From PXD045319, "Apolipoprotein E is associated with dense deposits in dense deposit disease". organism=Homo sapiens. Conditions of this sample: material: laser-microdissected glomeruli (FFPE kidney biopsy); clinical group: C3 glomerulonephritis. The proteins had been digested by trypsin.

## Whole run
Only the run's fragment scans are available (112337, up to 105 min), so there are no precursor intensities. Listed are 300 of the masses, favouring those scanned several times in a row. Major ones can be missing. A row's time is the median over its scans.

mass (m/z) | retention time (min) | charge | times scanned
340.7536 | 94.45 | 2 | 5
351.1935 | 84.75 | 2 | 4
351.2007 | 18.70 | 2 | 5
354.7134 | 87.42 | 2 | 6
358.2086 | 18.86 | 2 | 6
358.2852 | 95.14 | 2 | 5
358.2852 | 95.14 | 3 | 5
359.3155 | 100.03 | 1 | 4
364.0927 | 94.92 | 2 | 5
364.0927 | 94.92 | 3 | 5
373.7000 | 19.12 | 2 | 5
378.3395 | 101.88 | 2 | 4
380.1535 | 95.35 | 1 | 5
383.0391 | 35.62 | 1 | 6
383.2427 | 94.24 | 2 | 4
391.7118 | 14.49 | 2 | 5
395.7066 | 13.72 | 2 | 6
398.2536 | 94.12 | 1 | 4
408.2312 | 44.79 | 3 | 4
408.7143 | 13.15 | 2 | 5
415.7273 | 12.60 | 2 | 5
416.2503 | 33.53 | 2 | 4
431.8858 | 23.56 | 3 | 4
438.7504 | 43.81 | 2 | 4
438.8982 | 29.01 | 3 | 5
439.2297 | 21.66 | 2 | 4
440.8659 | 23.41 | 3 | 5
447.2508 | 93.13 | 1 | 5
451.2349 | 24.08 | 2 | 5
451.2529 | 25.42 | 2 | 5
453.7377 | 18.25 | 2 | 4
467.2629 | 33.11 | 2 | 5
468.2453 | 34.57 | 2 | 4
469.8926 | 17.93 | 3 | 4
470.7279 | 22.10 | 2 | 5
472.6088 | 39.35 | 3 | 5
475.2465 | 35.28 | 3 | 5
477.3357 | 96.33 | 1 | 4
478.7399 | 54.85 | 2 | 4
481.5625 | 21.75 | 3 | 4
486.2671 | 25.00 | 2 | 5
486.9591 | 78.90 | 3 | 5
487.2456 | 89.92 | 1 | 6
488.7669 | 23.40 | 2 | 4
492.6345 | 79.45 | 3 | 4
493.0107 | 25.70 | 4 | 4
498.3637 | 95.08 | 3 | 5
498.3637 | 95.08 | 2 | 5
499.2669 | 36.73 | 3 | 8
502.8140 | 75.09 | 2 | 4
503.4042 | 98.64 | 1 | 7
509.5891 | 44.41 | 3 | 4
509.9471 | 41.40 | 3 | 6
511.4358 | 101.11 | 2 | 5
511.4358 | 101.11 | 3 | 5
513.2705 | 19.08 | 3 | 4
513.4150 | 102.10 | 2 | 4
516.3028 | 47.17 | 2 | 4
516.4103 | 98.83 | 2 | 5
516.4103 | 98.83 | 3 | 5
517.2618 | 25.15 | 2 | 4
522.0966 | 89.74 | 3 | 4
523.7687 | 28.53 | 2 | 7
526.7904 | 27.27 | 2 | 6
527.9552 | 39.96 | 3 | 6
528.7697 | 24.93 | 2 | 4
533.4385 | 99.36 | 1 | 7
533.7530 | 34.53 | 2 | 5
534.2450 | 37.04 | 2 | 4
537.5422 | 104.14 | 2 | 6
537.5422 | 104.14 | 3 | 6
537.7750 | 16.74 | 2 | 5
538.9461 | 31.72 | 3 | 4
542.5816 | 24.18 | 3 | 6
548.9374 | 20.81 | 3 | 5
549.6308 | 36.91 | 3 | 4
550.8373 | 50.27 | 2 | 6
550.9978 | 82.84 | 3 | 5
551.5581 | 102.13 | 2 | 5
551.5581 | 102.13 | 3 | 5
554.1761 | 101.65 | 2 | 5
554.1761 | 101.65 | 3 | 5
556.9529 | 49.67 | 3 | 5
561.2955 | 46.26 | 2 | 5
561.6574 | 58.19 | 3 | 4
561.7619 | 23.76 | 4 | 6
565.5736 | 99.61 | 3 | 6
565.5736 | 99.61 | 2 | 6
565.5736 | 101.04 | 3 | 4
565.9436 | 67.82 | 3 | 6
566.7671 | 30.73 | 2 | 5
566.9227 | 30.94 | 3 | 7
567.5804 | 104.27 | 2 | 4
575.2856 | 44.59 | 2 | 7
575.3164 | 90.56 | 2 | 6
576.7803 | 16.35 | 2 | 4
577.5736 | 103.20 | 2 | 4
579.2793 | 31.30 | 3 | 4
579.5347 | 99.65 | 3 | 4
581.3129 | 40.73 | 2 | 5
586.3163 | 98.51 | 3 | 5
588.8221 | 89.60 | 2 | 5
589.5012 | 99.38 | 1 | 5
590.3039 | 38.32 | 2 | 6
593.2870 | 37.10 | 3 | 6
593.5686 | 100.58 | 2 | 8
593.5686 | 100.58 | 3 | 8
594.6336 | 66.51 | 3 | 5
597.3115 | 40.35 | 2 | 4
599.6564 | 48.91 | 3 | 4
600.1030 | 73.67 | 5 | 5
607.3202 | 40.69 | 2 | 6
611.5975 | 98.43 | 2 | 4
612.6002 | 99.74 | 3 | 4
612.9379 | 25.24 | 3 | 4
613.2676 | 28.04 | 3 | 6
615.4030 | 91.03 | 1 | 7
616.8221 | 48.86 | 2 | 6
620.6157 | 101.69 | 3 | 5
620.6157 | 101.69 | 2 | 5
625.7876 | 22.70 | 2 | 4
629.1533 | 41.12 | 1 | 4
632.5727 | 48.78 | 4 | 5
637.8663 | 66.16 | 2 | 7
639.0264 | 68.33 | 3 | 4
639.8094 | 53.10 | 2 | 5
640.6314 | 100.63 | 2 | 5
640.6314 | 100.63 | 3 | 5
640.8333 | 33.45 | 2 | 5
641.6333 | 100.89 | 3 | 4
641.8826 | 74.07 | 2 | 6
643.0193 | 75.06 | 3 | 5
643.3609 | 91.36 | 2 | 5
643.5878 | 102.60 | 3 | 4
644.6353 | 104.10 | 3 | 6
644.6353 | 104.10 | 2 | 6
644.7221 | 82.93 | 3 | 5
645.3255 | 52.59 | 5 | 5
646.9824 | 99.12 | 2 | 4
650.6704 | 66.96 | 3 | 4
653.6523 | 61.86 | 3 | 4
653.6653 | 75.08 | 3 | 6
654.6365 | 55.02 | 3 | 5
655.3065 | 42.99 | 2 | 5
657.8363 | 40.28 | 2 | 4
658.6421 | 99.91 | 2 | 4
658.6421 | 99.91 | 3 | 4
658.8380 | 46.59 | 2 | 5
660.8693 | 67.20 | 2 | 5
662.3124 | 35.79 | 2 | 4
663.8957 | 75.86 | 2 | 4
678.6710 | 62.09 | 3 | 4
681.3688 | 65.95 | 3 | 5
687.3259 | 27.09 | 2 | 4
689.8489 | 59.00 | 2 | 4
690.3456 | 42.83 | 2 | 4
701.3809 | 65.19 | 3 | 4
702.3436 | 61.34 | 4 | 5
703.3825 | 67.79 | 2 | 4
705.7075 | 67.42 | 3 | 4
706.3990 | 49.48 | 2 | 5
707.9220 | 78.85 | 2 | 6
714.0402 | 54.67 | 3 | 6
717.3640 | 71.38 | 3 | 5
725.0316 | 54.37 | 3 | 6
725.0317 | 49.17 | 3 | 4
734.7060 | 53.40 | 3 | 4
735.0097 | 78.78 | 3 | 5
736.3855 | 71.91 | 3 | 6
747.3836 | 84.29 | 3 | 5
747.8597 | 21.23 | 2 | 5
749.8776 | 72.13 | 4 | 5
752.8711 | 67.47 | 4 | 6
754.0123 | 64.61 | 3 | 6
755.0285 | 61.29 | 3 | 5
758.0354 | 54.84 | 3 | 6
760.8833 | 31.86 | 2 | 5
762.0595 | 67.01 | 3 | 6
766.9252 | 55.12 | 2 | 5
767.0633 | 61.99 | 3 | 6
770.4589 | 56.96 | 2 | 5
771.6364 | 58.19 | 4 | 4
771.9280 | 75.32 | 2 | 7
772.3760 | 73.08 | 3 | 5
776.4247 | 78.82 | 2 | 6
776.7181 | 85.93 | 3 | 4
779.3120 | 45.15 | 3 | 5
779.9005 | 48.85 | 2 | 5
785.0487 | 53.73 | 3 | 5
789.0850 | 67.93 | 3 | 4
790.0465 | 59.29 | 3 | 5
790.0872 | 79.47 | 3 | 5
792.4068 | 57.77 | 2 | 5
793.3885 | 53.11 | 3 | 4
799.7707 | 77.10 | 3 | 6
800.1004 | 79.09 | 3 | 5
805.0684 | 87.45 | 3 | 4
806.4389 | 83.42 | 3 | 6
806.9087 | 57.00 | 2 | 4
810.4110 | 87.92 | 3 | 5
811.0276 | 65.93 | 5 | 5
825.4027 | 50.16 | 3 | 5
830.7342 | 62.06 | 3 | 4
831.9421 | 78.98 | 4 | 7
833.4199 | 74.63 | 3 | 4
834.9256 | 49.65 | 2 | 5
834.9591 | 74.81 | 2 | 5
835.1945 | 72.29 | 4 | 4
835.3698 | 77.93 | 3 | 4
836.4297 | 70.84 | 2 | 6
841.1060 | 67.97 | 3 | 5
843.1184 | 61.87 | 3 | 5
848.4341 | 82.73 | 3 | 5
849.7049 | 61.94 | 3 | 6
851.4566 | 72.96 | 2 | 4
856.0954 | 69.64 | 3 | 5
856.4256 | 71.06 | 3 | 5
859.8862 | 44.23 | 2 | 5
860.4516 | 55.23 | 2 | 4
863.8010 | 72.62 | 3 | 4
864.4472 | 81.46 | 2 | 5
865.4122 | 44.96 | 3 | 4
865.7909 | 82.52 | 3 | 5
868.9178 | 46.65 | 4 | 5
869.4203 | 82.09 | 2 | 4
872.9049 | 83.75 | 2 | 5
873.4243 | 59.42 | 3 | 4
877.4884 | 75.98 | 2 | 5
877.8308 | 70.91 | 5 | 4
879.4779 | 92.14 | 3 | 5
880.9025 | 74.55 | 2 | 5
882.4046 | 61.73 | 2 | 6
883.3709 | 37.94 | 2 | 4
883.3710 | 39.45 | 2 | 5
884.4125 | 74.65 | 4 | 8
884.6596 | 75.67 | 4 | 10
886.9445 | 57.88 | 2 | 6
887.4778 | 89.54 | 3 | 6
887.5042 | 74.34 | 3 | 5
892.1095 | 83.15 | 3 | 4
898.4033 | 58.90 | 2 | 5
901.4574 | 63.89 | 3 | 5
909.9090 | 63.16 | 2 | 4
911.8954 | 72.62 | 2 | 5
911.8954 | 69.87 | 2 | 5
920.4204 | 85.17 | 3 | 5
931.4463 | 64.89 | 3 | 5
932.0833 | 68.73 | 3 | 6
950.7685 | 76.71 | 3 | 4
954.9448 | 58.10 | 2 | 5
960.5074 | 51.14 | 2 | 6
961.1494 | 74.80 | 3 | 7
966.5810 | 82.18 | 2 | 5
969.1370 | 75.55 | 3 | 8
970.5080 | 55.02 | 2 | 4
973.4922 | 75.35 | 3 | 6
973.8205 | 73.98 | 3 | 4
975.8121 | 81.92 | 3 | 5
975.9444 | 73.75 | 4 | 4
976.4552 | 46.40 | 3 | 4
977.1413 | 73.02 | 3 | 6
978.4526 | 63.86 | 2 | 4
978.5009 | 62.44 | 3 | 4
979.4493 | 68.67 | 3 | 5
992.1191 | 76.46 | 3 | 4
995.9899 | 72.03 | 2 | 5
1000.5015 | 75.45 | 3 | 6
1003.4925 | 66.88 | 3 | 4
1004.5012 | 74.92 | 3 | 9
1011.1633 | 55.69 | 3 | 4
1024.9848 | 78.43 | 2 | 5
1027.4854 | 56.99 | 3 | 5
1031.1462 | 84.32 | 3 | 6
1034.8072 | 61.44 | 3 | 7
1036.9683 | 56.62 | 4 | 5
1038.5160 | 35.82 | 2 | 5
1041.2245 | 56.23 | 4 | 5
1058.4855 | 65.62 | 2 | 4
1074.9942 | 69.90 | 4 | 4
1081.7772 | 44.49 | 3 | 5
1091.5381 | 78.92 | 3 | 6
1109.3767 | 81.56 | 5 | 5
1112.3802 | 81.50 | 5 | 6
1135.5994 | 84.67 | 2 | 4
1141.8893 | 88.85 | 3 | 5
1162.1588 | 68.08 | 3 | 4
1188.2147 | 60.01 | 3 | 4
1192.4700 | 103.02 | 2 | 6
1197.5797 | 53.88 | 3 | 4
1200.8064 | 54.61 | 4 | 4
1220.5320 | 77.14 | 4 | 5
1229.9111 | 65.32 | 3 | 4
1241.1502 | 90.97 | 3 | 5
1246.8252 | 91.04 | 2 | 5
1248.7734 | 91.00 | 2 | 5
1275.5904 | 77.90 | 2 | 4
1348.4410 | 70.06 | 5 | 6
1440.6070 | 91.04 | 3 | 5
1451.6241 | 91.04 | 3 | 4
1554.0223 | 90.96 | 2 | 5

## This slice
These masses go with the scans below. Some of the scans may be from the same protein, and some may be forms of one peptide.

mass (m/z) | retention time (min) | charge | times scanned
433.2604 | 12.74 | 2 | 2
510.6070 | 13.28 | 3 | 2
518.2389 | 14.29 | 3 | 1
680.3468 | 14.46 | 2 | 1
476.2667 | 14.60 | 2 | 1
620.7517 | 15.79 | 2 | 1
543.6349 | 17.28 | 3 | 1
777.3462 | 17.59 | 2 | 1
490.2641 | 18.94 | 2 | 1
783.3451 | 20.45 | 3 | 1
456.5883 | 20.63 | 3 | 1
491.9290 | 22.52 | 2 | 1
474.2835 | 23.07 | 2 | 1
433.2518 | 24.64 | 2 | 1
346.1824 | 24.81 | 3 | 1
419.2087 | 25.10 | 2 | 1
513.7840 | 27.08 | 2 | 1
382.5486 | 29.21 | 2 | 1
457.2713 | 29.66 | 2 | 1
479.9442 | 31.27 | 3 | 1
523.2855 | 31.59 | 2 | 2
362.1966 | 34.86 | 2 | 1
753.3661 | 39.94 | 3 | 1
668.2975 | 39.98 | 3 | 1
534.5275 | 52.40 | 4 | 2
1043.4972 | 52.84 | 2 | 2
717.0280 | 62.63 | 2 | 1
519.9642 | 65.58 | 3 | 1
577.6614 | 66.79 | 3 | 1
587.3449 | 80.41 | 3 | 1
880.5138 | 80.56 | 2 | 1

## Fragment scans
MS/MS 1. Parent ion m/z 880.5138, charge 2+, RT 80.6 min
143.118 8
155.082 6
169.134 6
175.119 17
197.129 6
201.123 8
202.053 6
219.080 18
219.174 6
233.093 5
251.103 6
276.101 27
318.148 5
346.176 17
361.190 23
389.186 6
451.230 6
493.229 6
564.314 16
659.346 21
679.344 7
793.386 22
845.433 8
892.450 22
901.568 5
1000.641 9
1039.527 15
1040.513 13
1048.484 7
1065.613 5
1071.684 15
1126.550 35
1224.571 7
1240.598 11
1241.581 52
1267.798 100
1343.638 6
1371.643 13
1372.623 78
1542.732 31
Fragment assignments:
  901.57 y8
  1000.64 y9
  1071.68 y10
  1267.80 y12
  251.10 b2
  493.23 b4
  143.12 y1-H2O
  201.12 y2-NH3
  233.09 b2-H2O
  346.18 b3-H2O
Plausible peptides:
1. YSLEPVAVELKSLLGK(me) (very weak)
2. YSLEPVAVELK(me)SLLGK (very weak)
From: Phosphoglycerate kinase 1 (PGK1, P00558), if the peptide is right

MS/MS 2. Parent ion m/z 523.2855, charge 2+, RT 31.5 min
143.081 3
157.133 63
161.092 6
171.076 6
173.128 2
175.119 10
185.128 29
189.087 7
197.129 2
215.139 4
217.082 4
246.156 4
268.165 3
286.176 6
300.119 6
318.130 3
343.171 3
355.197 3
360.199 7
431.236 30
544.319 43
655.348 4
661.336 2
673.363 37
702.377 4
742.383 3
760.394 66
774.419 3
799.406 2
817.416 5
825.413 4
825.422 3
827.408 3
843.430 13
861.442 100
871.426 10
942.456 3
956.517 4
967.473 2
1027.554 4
Fragment assignments:
  175.12 y1
  246.16 y2
  360.20 y3
  431.24 y4
  544.32 y5
  673.36 y6
  760.39 y7
  861.44 y8
  185.13 b2
  286.18 b3
  343.17 y3-NH3
  655.35 y6-H2O
  742.38 y7-H2O
  843.43 y8-H2O
  956.52 y9-H2O
  268.17 b3-H2O
  355.20 b4-H2O
  157.13 a2
  161.09 internal TS-CO
  171.08 internal TS-H2O
  189.09 internal TS
  197.13 internal LT-H2O
  215.14 internal LT
  217.08 internal SE
  300.12 internal TSE-H2O
  318.13 internal TSE
Plausible peptides:
1. ALTSELANAR (very strong)
From: Moesin (MSN, P26038)

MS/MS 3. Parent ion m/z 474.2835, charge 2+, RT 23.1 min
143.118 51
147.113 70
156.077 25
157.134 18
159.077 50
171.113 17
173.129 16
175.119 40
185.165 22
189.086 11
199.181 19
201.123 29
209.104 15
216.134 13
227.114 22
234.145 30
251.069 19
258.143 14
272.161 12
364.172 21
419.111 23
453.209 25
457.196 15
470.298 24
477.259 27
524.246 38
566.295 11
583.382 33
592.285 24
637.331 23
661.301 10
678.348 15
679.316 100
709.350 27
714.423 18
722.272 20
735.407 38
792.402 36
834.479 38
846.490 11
Fragment assignments:
  147.11 y1
  234.15 y2
  735.41 y6
  834.48 y7
  470.30 b4
  583.38 b5
  714.42 b6
  216.13 y2-H2O
  185.17 a2
Plausible peptides:
1. IVK(me)DLMSK (moderate)
2. IVKD(me)LMSK (very weak)
From: Phosphoglycerate kinase 1 (PGK1, P00558)

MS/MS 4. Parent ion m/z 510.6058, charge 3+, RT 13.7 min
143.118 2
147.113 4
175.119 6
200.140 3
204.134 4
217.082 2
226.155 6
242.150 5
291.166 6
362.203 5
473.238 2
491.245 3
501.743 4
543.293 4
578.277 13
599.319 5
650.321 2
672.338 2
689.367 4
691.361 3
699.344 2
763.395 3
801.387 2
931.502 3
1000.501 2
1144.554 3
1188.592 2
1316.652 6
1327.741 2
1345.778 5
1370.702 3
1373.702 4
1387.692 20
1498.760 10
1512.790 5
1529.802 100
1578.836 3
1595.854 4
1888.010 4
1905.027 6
Fragment assignments:
  175.12 y1
  689.37 y5
  931.50 y7
  1188.59 y9
  1316.65 y10
  1387.69 y11
  599.32 b5
  543.29 y4-NH3
  672.34 y5-NH3
  801.39 y6-NH3
  650.32 y10-NH3(2+)
  1529.80 precursor
Plausible peptides:
1. K(me)AQQELEEQTRR (strong)
From: Moesin (MSN, P26038)

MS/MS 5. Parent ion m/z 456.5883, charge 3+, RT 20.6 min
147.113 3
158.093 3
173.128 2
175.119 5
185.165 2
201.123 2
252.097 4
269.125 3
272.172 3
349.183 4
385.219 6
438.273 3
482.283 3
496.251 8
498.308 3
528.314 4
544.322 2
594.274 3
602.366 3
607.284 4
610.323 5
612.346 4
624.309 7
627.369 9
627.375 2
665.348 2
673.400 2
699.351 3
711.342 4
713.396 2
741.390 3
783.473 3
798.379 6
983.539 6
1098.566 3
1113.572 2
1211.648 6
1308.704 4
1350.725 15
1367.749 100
Fragment assignments:
  175.12 y1
  272.17 y2
  627.37 y6
  983.54 y9
  1098.57 y10
  1211.65 y11
  385.22 b3
  498.31 b4
  612.35 b5
  741.39 b6
  158.09 y1-NH3
  482.28 y4-NH3
  713.40 a6
  1367.75 precursor
Plausible peptides:
1. RLDINEGAARPR (very strong)
From: EF-hand domain-containing protein D1 (EFHD1, Q9BUP0)

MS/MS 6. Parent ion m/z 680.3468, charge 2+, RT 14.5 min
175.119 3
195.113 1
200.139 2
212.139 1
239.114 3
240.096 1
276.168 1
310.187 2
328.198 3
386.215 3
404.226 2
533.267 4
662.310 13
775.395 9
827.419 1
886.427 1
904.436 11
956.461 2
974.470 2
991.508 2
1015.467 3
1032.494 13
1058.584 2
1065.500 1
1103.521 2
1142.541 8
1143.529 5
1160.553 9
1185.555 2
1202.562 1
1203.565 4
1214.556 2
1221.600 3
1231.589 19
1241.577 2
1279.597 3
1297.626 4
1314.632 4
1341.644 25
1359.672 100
Fragment assignments:
  175.12 y1
  276.17 y2
  404.23 y3
  533.27 y4
  662.31 y5
  775.40 y6
  904.44 y7
  1032.49 y8
  1160.55 y9
  1231.59 y10
  200.14 b2
  328.20 b3
  827.42 b7
  956.46 b8
  386.22 y3-H2O
  886.43 y7-H2O
  1015.47 y8-NH3
  1142.54 y9-H2O
  1143.53 y9-NH3
  1214.56 y10-NH3
  310.19 b3-H2O
Plausible peptides:
1. KAQQELEEQTR (very strong)
From: Moesin (MSN, P26038)

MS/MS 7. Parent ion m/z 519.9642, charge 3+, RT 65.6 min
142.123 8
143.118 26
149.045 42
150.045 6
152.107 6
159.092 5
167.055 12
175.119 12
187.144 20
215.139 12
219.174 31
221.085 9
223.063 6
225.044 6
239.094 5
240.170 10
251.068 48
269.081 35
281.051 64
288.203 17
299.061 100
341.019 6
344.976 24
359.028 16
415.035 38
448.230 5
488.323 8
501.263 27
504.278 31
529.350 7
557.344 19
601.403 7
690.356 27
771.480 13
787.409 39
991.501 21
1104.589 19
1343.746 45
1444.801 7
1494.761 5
Fragment assignments:
  175.12 y1
  288.20 y2
  504.28 y4
  690.36 y5
  787.41 y6
  991.50 y8
  1104.59 y9
  1343.75 y11
  1444.80 y12
  215.14 b2
  771.48 b7
  187.14 a2
  557.34 internal PK(me)IGF
  159.09 immonium W
Plausible peptides:
1. LTPK(me)IGFPWSEIR (strong)
From: Moesin (MSN, P26038) (or a close relative)

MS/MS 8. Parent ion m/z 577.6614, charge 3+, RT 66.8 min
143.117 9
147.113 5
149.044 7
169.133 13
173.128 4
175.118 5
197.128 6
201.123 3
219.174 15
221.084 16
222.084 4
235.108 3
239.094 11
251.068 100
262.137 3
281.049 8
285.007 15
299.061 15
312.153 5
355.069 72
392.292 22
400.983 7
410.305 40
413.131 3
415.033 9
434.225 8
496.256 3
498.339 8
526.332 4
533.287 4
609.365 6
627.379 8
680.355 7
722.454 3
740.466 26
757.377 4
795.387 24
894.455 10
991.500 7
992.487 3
Fragment assignments:
  147.11 y1
  262.14 y2
  434.23 y4
  533.29 y5
  680.36 y6
  795.39 y7
  894.46 y8
  991.50 y9
  496.26 y9(2+)
  526.33 b5
  627.38 b6
  740.47 b7
  609.37 b6-H2O
  722.45 b7-H2O
  498.34 a5
  312.15 internal PVD
Plausible peptides:
1. NGVK(me)ITLPVDFVTADK (strong)
From: Phosphoglycerate kinase 1 (PGK1, P00558)

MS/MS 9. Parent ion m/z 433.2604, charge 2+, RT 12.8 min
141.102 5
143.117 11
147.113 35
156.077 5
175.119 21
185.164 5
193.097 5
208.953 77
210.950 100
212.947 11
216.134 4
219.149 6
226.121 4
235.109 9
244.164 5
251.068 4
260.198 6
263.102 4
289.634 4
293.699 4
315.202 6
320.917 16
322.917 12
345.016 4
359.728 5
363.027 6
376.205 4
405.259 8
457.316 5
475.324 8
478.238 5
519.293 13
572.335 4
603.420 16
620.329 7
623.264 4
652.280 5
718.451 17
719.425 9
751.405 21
Fragment assignments:
  147.11 y1
  260.20 y2
  475.32 y4
  603.42 y5
  718.45 y6
  359.73 y6(2+)
  263.10 b2
  478.24 b4
  457.32 y4-H2O
  293.70 y5-NH3(2+)
  235.11 a2
Plausible peptides:
1. FDKSKLK (very strong)
From: Thymosin beta-4 (TMSB4X, P62328) (or a close relative)

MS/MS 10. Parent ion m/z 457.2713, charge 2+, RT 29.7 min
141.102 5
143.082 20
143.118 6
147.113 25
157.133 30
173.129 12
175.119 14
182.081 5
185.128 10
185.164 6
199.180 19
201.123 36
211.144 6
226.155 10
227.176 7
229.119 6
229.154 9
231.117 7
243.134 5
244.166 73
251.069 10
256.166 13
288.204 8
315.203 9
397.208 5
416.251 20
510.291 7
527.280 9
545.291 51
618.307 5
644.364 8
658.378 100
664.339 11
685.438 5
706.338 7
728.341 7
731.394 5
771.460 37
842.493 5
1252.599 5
Fragment assignments:
  147.11 y1
  244.17 y2
  315.20 y3
  416.25 y4
  545.29 y5
  658.38 y6
  771.46 y7
  842.49 y8
  143.08 b2
  256.17 b3
  226.16 y2-H2O
  527.28 y5-H2O
  157.13 internal AI-CO
  185.13 internal AI
  199.18 internal IL-CO
  227.18 internal IL
  243.13 internal LE
Plausible peptides:
1. AAILETAPK (very strong)
From: Ribosome-binding protein 1 (RRBP1, Q9P2E9)

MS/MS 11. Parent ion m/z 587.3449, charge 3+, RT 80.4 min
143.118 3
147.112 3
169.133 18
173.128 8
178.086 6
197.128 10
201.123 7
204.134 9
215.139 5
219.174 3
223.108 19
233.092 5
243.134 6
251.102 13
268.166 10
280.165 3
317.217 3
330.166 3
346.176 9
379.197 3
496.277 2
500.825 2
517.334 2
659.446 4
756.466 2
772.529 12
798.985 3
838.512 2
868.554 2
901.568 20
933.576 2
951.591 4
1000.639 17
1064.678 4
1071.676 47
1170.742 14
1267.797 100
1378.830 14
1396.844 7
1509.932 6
Fragment assignments:
  147.11 y1
  204.13 y2
  317.22 y3
  517.33 y5
  659.45 y6
  772.53 y7
  901.57 y8
  1000.64 y9
  500.83 y9(2+)
  1071.68 y10
  1170.74 y11
  1267.80 y12
  1396.84 y13
  1509.93 y14
  798.99 y15(2+)
  251.10 b2
  1378.83 y13-H2O
  233.09 b2-H2O
  346.18 b3-H2O
  223.11 a2
  169.13 internal PV-CO
  173.13 internal SL-CO
  197.13 internal PV
  201.12 internal SL
  215.14 internal LE-CO
  243.13 internal LE
  268.17 internal PVA
  330.17 internal SLE
  496.28 internal PVAVE
Plausible peptides:
1. YSLEPVAVELK(me)SLLGK (strong)
From: Phosphoglycerate kinase 1 (PGK1, P00558)

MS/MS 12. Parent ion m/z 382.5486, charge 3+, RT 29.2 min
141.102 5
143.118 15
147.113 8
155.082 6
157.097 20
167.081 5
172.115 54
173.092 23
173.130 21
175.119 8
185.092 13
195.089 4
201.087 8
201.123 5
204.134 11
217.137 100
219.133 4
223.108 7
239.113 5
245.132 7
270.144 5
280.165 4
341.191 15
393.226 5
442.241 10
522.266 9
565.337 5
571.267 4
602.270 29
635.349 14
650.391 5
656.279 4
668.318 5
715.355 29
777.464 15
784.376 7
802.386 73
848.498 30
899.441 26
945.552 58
Fragment assignments:
  175.12 y1
  393.23 y3
  522.27 y4
  635.35 y5
  777.46 y6
  848.50 y7
  945.55 y8
  201.09 b2
  173.09 a2
  270.14 a3
Plausible peptides:
1. AEPAK(me)IEAFR (strong)
From: Phosphoglycerate kinase 1 (PGK1, P00558)

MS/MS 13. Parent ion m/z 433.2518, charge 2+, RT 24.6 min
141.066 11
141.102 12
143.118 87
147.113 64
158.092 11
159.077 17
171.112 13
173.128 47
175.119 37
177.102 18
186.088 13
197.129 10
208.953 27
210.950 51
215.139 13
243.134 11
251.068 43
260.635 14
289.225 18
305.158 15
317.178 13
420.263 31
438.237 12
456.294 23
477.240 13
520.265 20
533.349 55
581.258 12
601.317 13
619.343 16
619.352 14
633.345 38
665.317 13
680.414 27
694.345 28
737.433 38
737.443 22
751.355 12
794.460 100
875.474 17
Fragment assignments:
  147.11 y1
  289.23 y2
  420.26 y3
  533.35 y4
  680.41 y5
  737.43 y6
  794.46 y7
  186.09 b3
  158.09 a3
Plausible peptides:
1. AGGFLMK(me)K (strong)
2. AGGFLMKK(me) (very weak)
From: Phosphoglycerate kinase 1 (PGK1, P00558)

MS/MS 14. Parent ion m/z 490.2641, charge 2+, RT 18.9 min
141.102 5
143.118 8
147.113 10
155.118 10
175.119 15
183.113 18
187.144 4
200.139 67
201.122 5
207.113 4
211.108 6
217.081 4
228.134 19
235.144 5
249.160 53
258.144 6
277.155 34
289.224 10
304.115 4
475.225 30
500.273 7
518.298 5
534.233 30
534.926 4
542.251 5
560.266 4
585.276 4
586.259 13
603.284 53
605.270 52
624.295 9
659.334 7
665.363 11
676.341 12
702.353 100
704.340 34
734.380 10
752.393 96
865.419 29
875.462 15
Fragment assignments:
  147.11 y1
  289.22 y2
  518.30 y4
  665.36 y5
  752.39 y6
  228.13 b2
  734.38 y6-H2O
  211.11 b2-NH3
  200.14 a2
Plausible peptides:
1. NISFNDK(me)K (moderate)
From: Moesin (MSN, P26038) (or a close relative), if the peptide is right

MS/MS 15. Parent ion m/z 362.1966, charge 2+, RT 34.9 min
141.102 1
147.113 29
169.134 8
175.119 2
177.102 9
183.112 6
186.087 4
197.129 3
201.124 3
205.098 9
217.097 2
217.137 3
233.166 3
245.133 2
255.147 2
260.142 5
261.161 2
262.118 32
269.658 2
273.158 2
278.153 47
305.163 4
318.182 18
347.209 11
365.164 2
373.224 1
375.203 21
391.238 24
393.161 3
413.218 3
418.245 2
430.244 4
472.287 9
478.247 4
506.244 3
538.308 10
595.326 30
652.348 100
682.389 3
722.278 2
Relative to scan 13, this peptide measures about 142.11 Da lighter. The peaks in common include that scan's b3 and y1. Shifted by that mass: scan 13's y3 to 278.15 (y2 here), y4 to 391.24 (y3 here), y5 to 538.31 (y4 here), y6 to 595.33 (y5 here), y7 to 652.35 (y6 here).
Fragment assignments:
  147.11 y1
  278.15 y2
  391.24 y3
  538.31 y4
  269.66 y4(2+)
  595.33 y5
  652.35 y6
  186.09 b3
  260.14 y2-H2O
  373.22 y3-H2O
  177.10 internal GF-CO
  205.10 internal GF
  217.14 internal LM-CO
  233.17 internal FL-CO
  245.13 internal LM
  261.16 internal FL
  262.12 internal GGF
  318.18 internal GFL
  375.20 internal GGFL
Plausible peptides:
1. AGGFLMK (very strong)
From: Phosphoglycerate kinase 1 (PGK1, P00558)

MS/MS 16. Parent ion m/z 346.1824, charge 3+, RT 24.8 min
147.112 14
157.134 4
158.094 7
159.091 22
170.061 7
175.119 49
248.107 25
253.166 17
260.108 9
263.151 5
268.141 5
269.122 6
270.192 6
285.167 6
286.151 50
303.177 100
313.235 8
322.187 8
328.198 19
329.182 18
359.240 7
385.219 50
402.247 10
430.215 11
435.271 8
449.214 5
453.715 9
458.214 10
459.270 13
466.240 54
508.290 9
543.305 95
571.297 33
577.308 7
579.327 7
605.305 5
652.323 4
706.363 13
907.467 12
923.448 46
Fragment assignments:
  175.12 y1
  303.18 y2
  466.24 y3
  652.32 y4
  923.45 y6
  270.19 b2
  385.22 b3
  571.30 b4
  286.15 b4(2+)
  158.09 y1-NH3
  285.17 y2-H2O
  449.21 y3-NH3
  453.72 y6-NH3(2+)
  253.17 b2-NH3
  543.31 a4
  458.21 internal RDW
  159.09 immonium W
Plausible peptides:
1. IRDWYQR (very strong)
From: Keratin, type I cytoskeletal 14 (KRT14, P02533) (or a close relative), a common contaminant

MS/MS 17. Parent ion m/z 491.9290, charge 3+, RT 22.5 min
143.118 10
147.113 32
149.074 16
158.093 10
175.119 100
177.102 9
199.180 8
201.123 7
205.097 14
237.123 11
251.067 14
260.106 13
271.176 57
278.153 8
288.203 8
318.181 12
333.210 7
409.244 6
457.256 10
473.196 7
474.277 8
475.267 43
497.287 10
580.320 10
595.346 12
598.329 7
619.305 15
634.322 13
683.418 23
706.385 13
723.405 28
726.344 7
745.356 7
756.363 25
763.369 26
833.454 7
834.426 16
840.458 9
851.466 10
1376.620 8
Fragment assignments:
  147.11 y1
  278.15 y2
  634.32 y5
  763.37 y6
  497.29 b4
  598.33 b5
  840.46 b7
  745.36 y6-H2O
  580.32 b5-H2O
Plausible peptides:
1. RKPDTIEVQ(deam)QMK (weak)
2. RKPDTIEVQQ(deam)MK (weak)
From: Moesin (MSN, P26038) (or a close relative)

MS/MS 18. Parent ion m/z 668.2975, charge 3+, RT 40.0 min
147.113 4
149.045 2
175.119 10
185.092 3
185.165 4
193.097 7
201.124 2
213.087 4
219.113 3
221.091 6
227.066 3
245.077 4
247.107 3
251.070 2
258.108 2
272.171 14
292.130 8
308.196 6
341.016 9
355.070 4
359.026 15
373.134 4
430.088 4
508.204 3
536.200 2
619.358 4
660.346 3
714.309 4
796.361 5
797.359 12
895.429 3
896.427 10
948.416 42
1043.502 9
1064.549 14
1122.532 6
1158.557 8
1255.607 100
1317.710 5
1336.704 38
Fragment assignments:
  175.12 y1
  714.31 y6
  948.42 y8
  1158.56 y10
  1255.61 y11
  258.11 b3
  373.13 b4
  536.20 b5
  1043.50 y9-H2O
  508.20 a5
  185.09 internal PD-CO
  213.09 internal PD
  227.07 internal ED-H2O
  245.08 internal ED
  308.20 internal PPI
Plausible peptides:
1. GAEDYPDPPIPHSYSSDR (strong)
From: Sorbin and SH3 domain-containing protein 2 (SORBS2, O94875)

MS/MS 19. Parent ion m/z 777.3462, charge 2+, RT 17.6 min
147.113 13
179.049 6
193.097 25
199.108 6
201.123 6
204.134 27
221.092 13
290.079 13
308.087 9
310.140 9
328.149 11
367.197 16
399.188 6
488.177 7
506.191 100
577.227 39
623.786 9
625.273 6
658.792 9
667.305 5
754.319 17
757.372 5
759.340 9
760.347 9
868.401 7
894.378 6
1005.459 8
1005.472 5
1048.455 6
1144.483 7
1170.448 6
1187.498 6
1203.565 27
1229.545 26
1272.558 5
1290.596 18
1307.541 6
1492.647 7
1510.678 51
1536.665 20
Fragment assignments:
  147.11 y1
  204.13 y2
  367.20 y3
  625.27 y5
  754.32 y6
  1048.46 y8
  623.79 y10(2+)
  667.31 y11(2+)
  221.09 b2
  1187.50 b10
  894.38 y7-NH3
  1229.55 y10-NH3
  658.79 y11-NH3(2+)
  193.10 a2
Plausible peptides:
1. GYSPTHR(cit)EEEYGK (strong)
From: Filaggrin (FLG, P20930), a common contaminant

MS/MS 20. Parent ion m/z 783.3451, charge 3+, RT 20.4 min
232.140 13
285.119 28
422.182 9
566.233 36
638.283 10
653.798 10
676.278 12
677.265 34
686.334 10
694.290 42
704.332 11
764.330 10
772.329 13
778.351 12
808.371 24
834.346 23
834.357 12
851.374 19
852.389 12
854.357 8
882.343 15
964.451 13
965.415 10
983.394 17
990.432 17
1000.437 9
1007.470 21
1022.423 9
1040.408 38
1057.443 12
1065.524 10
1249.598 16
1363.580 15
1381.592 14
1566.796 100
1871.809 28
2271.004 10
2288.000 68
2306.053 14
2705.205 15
Fragment assignments:
  285.12 y2
  422.18 y3
  566.23 y5
  694.29 y6
  1057.44 b10
  676.28 y6-H2O
  677.27 y6-NH3
  882.34 b8-NH3
  983.39 b9-NH3
  1040.41 b10-NH3
  1381.59 b14-H2O
Plausible peptides:
1. QSESSHGWTGPSTGVRQGSHHE (weak)
From: Filaggrin (FLG, P20930), a common contaminant, if the peptide is right

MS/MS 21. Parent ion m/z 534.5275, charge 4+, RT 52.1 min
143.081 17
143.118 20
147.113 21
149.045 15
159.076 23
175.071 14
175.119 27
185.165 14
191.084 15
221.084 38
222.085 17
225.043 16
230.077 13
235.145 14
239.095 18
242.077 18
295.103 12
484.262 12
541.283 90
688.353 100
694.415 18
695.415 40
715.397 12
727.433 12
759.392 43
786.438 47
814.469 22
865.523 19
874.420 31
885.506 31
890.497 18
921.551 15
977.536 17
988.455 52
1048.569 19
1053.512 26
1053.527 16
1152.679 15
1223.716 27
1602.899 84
Fragment assignments:
  175.12 y1
  484.26 y4
  541.28 y5
  688.35 y6
  759.39 y7
  874.42 y8
  988.46 y9
  159.08 b2
  786.44 b8
  885.51 b9
  1048.57 b10
  230.08 internal ND
Plausible peptides:
1. ASLSK(me)LGDVYVNDAFGTAHR (moderate)
2. ASLSKLGD(me)VYVNDAFGTAHR (very weak)
From: Phosphoglycerate kinase 1 (PGK1, P00558) (or a close relative)

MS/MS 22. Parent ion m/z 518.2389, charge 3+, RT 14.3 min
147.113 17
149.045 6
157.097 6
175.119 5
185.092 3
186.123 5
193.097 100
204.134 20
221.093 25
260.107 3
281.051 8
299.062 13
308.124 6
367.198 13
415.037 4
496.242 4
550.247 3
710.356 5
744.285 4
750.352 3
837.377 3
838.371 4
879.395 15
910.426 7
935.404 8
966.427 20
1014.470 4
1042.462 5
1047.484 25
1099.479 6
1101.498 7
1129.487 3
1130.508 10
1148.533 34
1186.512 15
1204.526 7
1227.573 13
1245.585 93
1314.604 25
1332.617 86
Against scan 19, this peptide measures about 0.98 Da lighter. Recurring here: scan 19's b2, y1, y2 and y3. Moved by the same mass: that scan's b10 to 1186.51, y8 to 1047.48.
Fragment assignments:
  147.11 y1
  204.13 y2
  367.20 y3
  496.24 y4
  910.43 y7
  1047.48 y8
  1148.53 y9
  1245.59 y10
  1332.62 y11
  221.09 b2
  308.12 b3
  1186.51 b10
  186.12 y2-H2O
  1227.57 y10-H2O
  1314.60 y11-H2O
  193.10 a2
  157.10 internal SP-CO
  185.09 internal SP
  750.35 internal PTHREE
Plausible peptides:
1. GYSPTHREEEYGK (very strong)
From: Filaggrin (FLG, P20930), a common contaminant

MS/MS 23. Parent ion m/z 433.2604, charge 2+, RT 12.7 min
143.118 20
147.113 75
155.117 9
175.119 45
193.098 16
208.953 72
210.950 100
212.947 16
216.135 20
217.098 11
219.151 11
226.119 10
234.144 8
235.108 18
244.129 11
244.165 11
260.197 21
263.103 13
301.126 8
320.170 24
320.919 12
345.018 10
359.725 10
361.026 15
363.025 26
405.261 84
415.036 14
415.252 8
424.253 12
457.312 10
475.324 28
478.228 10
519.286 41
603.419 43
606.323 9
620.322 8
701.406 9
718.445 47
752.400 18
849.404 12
The same precursor as scan 9 and at about the same time. The peaks in common include that scan's b2, b4, y1, y2, y4, y5, y6 and y6(2+).
Fragment assignments:
  147.11 y1
  260.20 y2
  475.32 y4
  603.42 y5
  718.45 y6
  359.73 y6(2+)
  263.10 b2
  478.23 b4
  606.32 b5
  457.31 y4-H2O
  235.11 a2
  424.25 precursor-H2O(2+)
Plausible peptides:
1. FDKSKLK (very strong)
From: Thymosin beta-4 (TMSB4X, P62328) (or a close relative)

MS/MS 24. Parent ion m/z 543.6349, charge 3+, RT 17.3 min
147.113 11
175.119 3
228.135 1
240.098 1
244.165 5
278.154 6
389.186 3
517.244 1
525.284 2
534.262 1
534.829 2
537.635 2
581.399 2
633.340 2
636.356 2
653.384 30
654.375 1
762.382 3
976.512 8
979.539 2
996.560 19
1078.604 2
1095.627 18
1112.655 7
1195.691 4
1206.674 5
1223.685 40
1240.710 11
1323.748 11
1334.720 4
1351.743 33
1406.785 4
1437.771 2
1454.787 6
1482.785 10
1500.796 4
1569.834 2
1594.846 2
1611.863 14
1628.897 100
Fragment assignments:
  147.11 y1
  278.15 y2
  633.34 y5
  762.38 y6
  976.51 y8
  653.38 b5
  996.56 b8
  1095.63 b9
  1223.69 b10
  1351.74 b11
  1482.79 b12
  389.19 y3-NH3
  517.24 y4-NH3
  1454.79 y12-H2O
  636.36 b5-NH3
  979.54 b8-NH3
  1078.60 b9-NH3
  1334.72 b11-NH3
  1195.69 a10
  1323.75 a11
  537.64 precursor-H2O(3+)
  1628.90 precursor
  228.14 internal VQ
Plausible peptides:
1. RRKPDTIEVQQMK (very strong)
From: Moesin (MSN, P26038) (or a close relative)

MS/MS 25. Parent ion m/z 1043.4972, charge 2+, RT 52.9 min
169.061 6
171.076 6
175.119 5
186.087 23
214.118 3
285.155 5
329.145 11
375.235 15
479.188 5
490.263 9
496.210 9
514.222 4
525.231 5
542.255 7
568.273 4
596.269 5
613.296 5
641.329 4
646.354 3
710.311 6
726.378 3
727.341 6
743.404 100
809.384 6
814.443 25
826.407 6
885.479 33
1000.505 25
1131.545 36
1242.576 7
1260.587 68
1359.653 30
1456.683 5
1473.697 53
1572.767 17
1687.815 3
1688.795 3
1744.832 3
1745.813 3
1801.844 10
Fragment assignments:
  175.12 y1
  375.24 y3
  490.26 y4
  646.35 y6
  743.40 y7
  814.44 y8
  885.48 y9
  1000.51 y10
  1131.55 y11
  1260.59 y12
  1359.65 y13
  1473.70 y14
  1572.77 y15
  1744.83 y17
  1801.84 y18
  186.09 b2
  285.16 b3
  514.22 b6
  613.30 b7
  727.34 b8
  826.41 b9
  726.38 y7-NH3
  1242.58 y12-H2O
  1456.68 y14-NH3
  169.06 b2-NH3
  496.21 b6-H2O
  596.27 b7-NH3
  710.31 b8-NH3
  809.38 b9-NH3
  214.12 internal VN
  329.15 internal DVN
Plausible peptides:
1. GQVGGDVNVEMDAAPGVDLSR (very strong)
From: Keratin, type I cytoskeletal 14 (KRT14, P02533) (or a close relative), a common contaminant

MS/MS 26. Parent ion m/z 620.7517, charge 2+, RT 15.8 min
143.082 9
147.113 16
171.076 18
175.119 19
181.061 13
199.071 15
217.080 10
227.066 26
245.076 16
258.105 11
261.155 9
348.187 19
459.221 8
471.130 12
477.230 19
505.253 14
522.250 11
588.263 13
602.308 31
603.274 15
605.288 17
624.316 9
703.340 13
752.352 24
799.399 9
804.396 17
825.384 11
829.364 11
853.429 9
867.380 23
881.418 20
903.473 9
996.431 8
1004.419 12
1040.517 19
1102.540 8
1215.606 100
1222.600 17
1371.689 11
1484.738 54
Fragment assignments:
  147.11 y1
  261.16 y2
  348.19 y3
  477.23 y4
  605.29 y5
  752.35 y6
  867.38 y7
  996.43 y8
  245.08 b2
  459.22 y4-H2O
  588.26 y5-NH3
  227.07 b2-H2O
  471.13 b4-H2O
  217.08 a2
Plausible peptides:
1. EDEDFQESNK (very strong)
From: Ceruloplasmin (CP, P00450)

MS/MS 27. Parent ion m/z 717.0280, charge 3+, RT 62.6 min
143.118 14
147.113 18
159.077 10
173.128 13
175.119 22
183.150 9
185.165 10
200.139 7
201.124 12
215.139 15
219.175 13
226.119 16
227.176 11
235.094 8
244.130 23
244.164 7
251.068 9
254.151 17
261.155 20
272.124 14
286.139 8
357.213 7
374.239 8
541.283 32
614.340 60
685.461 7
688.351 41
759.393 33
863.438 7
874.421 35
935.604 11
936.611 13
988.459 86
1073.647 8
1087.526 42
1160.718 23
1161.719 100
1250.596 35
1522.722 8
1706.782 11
Fragment assignments:
  175.12 y1
  541.28 y5
  688.35 y6
  759.39 y7
  874.42 y8
  988.46 y9
  1087.53 y10
  1250.60 y11
  159.08 b2
  254.15 b3-H2O
  244.16 a3
  173.13 internal SL-CO
  201.12 internal SL
  226.12 internal SK(fo)-H2O
  244.13 internal SK(fo)
  272.12 internal GDV
  286.14 internal LGD
  357.21 internal LSK(fo)
Plausible peptides:
1. ASLSK(fo)LGDVYVNDAFGTAHR (weak)
From: Phosphoglycerate kinase 1 (PGK1, P00558) (or a close relative), if the peptide is right

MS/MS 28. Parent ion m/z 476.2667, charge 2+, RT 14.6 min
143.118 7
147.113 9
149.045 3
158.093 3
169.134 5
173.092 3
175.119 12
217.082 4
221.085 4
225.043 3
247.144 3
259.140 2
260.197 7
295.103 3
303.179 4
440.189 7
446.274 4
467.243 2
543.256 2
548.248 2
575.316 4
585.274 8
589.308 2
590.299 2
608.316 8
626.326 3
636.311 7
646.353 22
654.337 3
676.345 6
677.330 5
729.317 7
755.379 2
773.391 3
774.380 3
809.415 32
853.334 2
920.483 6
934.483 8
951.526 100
Fragment assignments:
  175.12 y1
  446.27 y4
  575.32 y5
  646.35 y6
  809.42 y7
  158.09 y1-NH3
  259.14 y2-NH3
  951.53 precursor
Plausible peptides:
1. K(me)YAEAVTR (strong)
From: Phosphoglycerate kinase 1 (PGK1, P00558)

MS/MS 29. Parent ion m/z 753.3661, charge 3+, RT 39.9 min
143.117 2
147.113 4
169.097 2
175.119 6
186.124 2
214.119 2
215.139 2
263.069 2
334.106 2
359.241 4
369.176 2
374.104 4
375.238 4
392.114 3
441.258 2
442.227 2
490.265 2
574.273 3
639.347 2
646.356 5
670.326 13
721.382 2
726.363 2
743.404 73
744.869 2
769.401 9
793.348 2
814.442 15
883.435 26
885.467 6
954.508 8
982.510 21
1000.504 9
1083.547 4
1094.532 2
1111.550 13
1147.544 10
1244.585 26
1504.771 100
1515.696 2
Relative to scan 25, the neutral mass is about 172.10 Da heavier. The peaks in common include scan 25's y1, y3, y4, y6, y7, y8, y9 and y10.
Fragment assignments:
  175.12 y1
  375.24 y3
  490.27 y4
  646.36 y6
  743.40 y7
  814.44 y8
  885.47 y9
  1000.50 y10
  1147.54 y11
  574.27 y11(2+)
  441.26 b4
  670.33 b7
  769.40 b8
  883.44 b9
  442.23 b9(2+)
  982.51 b10
  1111.55 b11
  1515.70 b15
  1083.55 y11-CH4SO
  1094.53 b11-NH3
  954.51 a10
  169.10 internal AP
  186.12 internal VN-CO
  214.12 internal VN
  263.07 internal M(ox)D
  334.11 internal M(ox)DA
  369.18 internal PGVD
  374.10 internal EM(ox)D-H2O
  392.11 internal EM(ox)D
Plausible peptides:
1. RGQVGGDVNVEM(ox)DAAPGVDLSR (very strong)
From: Keratin, type I cytoskeletal 14 (KRT14, P02533) (or a close relative), a common contaminant

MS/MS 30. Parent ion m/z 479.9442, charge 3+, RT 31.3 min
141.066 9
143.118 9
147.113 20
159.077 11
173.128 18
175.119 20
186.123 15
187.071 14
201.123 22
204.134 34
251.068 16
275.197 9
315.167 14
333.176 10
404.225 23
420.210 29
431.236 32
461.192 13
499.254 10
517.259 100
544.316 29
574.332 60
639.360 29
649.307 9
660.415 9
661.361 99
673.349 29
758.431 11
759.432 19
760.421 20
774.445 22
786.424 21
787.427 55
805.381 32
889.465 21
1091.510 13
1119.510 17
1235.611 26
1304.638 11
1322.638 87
Fragment assignments:
  175.12 y1
  431.24 y4
  544.32 y5
  660.42 b6-H2O
Plausible peptides:
1. HLK(me)ALTSELANAR (very weak)
From: Moesin (MSN, P26038), if the peptide is right

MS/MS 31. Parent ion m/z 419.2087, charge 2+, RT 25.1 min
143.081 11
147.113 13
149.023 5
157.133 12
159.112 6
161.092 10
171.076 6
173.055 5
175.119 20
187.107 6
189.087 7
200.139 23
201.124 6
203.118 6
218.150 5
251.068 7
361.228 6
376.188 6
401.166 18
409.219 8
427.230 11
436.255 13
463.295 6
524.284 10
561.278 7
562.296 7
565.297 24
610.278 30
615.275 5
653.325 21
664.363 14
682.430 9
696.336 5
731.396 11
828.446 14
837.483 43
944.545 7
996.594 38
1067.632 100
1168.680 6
Fragment assignments:
  147.11 y1
  218.15 y2
  436.26 y4
  565.30 y5
  664.36 y6
  173.06 b2
  401.17 b4
  200.14 y2-H2O
  201.12 y2-NH3
Plausible peptides:
1. GDVEAFAK via the M+1 peak (moderate)
From: Proteasomal ubiquitin receptor ADRM1 (ADRM1, Q16186), if the peptide is right

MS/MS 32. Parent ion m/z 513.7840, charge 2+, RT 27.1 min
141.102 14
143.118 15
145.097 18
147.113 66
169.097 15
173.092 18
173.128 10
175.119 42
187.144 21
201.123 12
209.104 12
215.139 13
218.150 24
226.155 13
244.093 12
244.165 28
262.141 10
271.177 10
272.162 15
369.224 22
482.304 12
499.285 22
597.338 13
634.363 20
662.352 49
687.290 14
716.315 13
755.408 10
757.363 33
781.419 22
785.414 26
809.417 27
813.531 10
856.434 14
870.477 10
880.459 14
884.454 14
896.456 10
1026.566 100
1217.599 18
Fragment assignments:
  147.11 y1
  218.15 y2
  755.41 y6
  884.45 y7
  272.16 b2
  499.29 b4
  662.35 b5
  809.42 b6
  880.46 b7
  201.12 y2-NH3
  244.17 a2
  781.42 a6
  1026.57 precursor
Plausible peptides:
1. K(me)ELNYFAK (strong)
From: Phosphoglycerate kinase 1 (PGK1, P00558)

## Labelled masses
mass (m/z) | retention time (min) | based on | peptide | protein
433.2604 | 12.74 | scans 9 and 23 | FDKSKLK | TMSB4X (or a close relative)
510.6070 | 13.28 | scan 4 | K(me)AQQELEEQTRR | MSN
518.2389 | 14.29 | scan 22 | GYSPTHREEEYGK | FLG, a contaminant
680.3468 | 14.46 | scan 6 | KAQQELEEQTR | MSN
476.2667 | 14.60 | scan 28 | K(me)YAEAVTR | PGK1
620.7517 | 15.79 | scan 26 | EDEDFQESNK | CP
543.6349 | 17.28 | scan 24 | RRKPDTIEVQQMK | MSN (or a close relative)
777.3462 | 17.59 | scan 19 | GYSPTHR(cit)EEEYGK | FLG, a contaminant
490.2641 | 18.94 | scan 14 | NISFNDK(me)K (uncertain) | MSN (or a close relative), if the peptide is right
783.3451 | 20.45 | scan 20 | QSESSHGWTGPSTGVRQGSHHE (uncertain) | FLG, a contaminant, if the peptide is right
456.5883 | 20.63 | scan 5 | RLDINEGAARPR | EFHD1
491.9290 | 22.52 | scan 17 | RKPDTIEVQ(deam)QMK (site uncertain) | MSN (or a close relative)
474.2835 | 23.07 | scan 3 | IVK(me)DLMSK (site uncertain) | PGK1
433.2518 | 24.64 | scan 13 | AGGFLMK(me)K (site uncertain) | PGK1
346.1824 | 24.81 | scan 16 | IRDWYQR | KRT14 (or a close relative), a contaminant
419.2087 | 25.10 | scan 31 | GDVEAFAK via the M+1 peak (uncertain) | ADRM1, if the peptide is right
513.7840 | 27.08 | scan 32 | K(me)ELNYFAK | PGK1
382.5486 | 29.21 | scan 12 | AEPAK(me)IEAFR | PGK1
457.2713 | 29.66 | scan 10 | AAILETAPK | RRBP1
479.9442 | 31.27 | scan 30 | HLK(me)ALTSELANAR (only a guess) | MSN, if the peptide is right
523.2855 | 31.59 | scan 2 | ALTSELANAR | MSN
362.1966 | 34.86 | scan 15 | AGGFLMK | PGK1
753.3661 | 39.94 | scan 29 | RGQVGGDVNVEM(ox)DAAPGVDLSR | KRT14 (or a close relative), a contaminant
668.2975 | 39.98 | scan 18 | GAEDYPDPPIPHSYSSDR | SORBS2
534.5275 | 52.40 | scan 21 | ASLSK(me)LGDVYVNDAFGTAHR (site uncertain) | PGK1 (or a close relative)
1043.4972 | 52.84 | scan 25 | GQVGGDVNVEMDAAPGVDLSR | KRT14 (or a close relative), a contaminant
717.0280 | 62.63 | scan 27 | ASLSK(fo)LGDVYVNDAFGTAHR (only a guess) | PGK1 (or a close relative), if the peptide is right
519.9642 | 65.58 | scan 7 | LTPK(me)IGFPWSEIR | MSN (or a close relative)
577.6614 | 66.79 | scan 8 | NGVK(me)ITLPVDFVTADK | PGK1
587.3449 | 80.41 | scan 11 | YSLEPVAVELK(me)SLLGK | PGK1
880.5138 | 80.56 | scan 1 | YSLEPVAVELKSLLGK(me) (only a guess) | PGK1, if the peptide is right

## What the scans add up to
- Scans 2, 4, 6, 7, 17 and 24: 6 peptides of Moesin (MSN, P26038). These scans cover residues 234-246, 294-306, 360-371 and 524-533 of its 577 residues. 3 of the peptides could also come from a close relative. Scans 14 and 30 may belong here too.
- Scans 3, 8, 11, 12, 13, 15, 21, 28 and 32: 9 peptides of Phosphoglycerate kinase 1 (PGK1, P00558). These scans cover residues 76-91, 142-171, 185-199, 265-272, 276-291 and 323-330 of its 417 residues. 1 of the peptides could also come from a close relative. Scans 1 and 27 may belong here too.
- Scans 16, 25 and 29: 3 peptides of Keratin, type I cytoskeletal 14 (KRT14, P02533), a common contaminant. These scans cover residues 147-153 and 261-282 of its 472 residues. 1 of the peptides could also come from a close relative.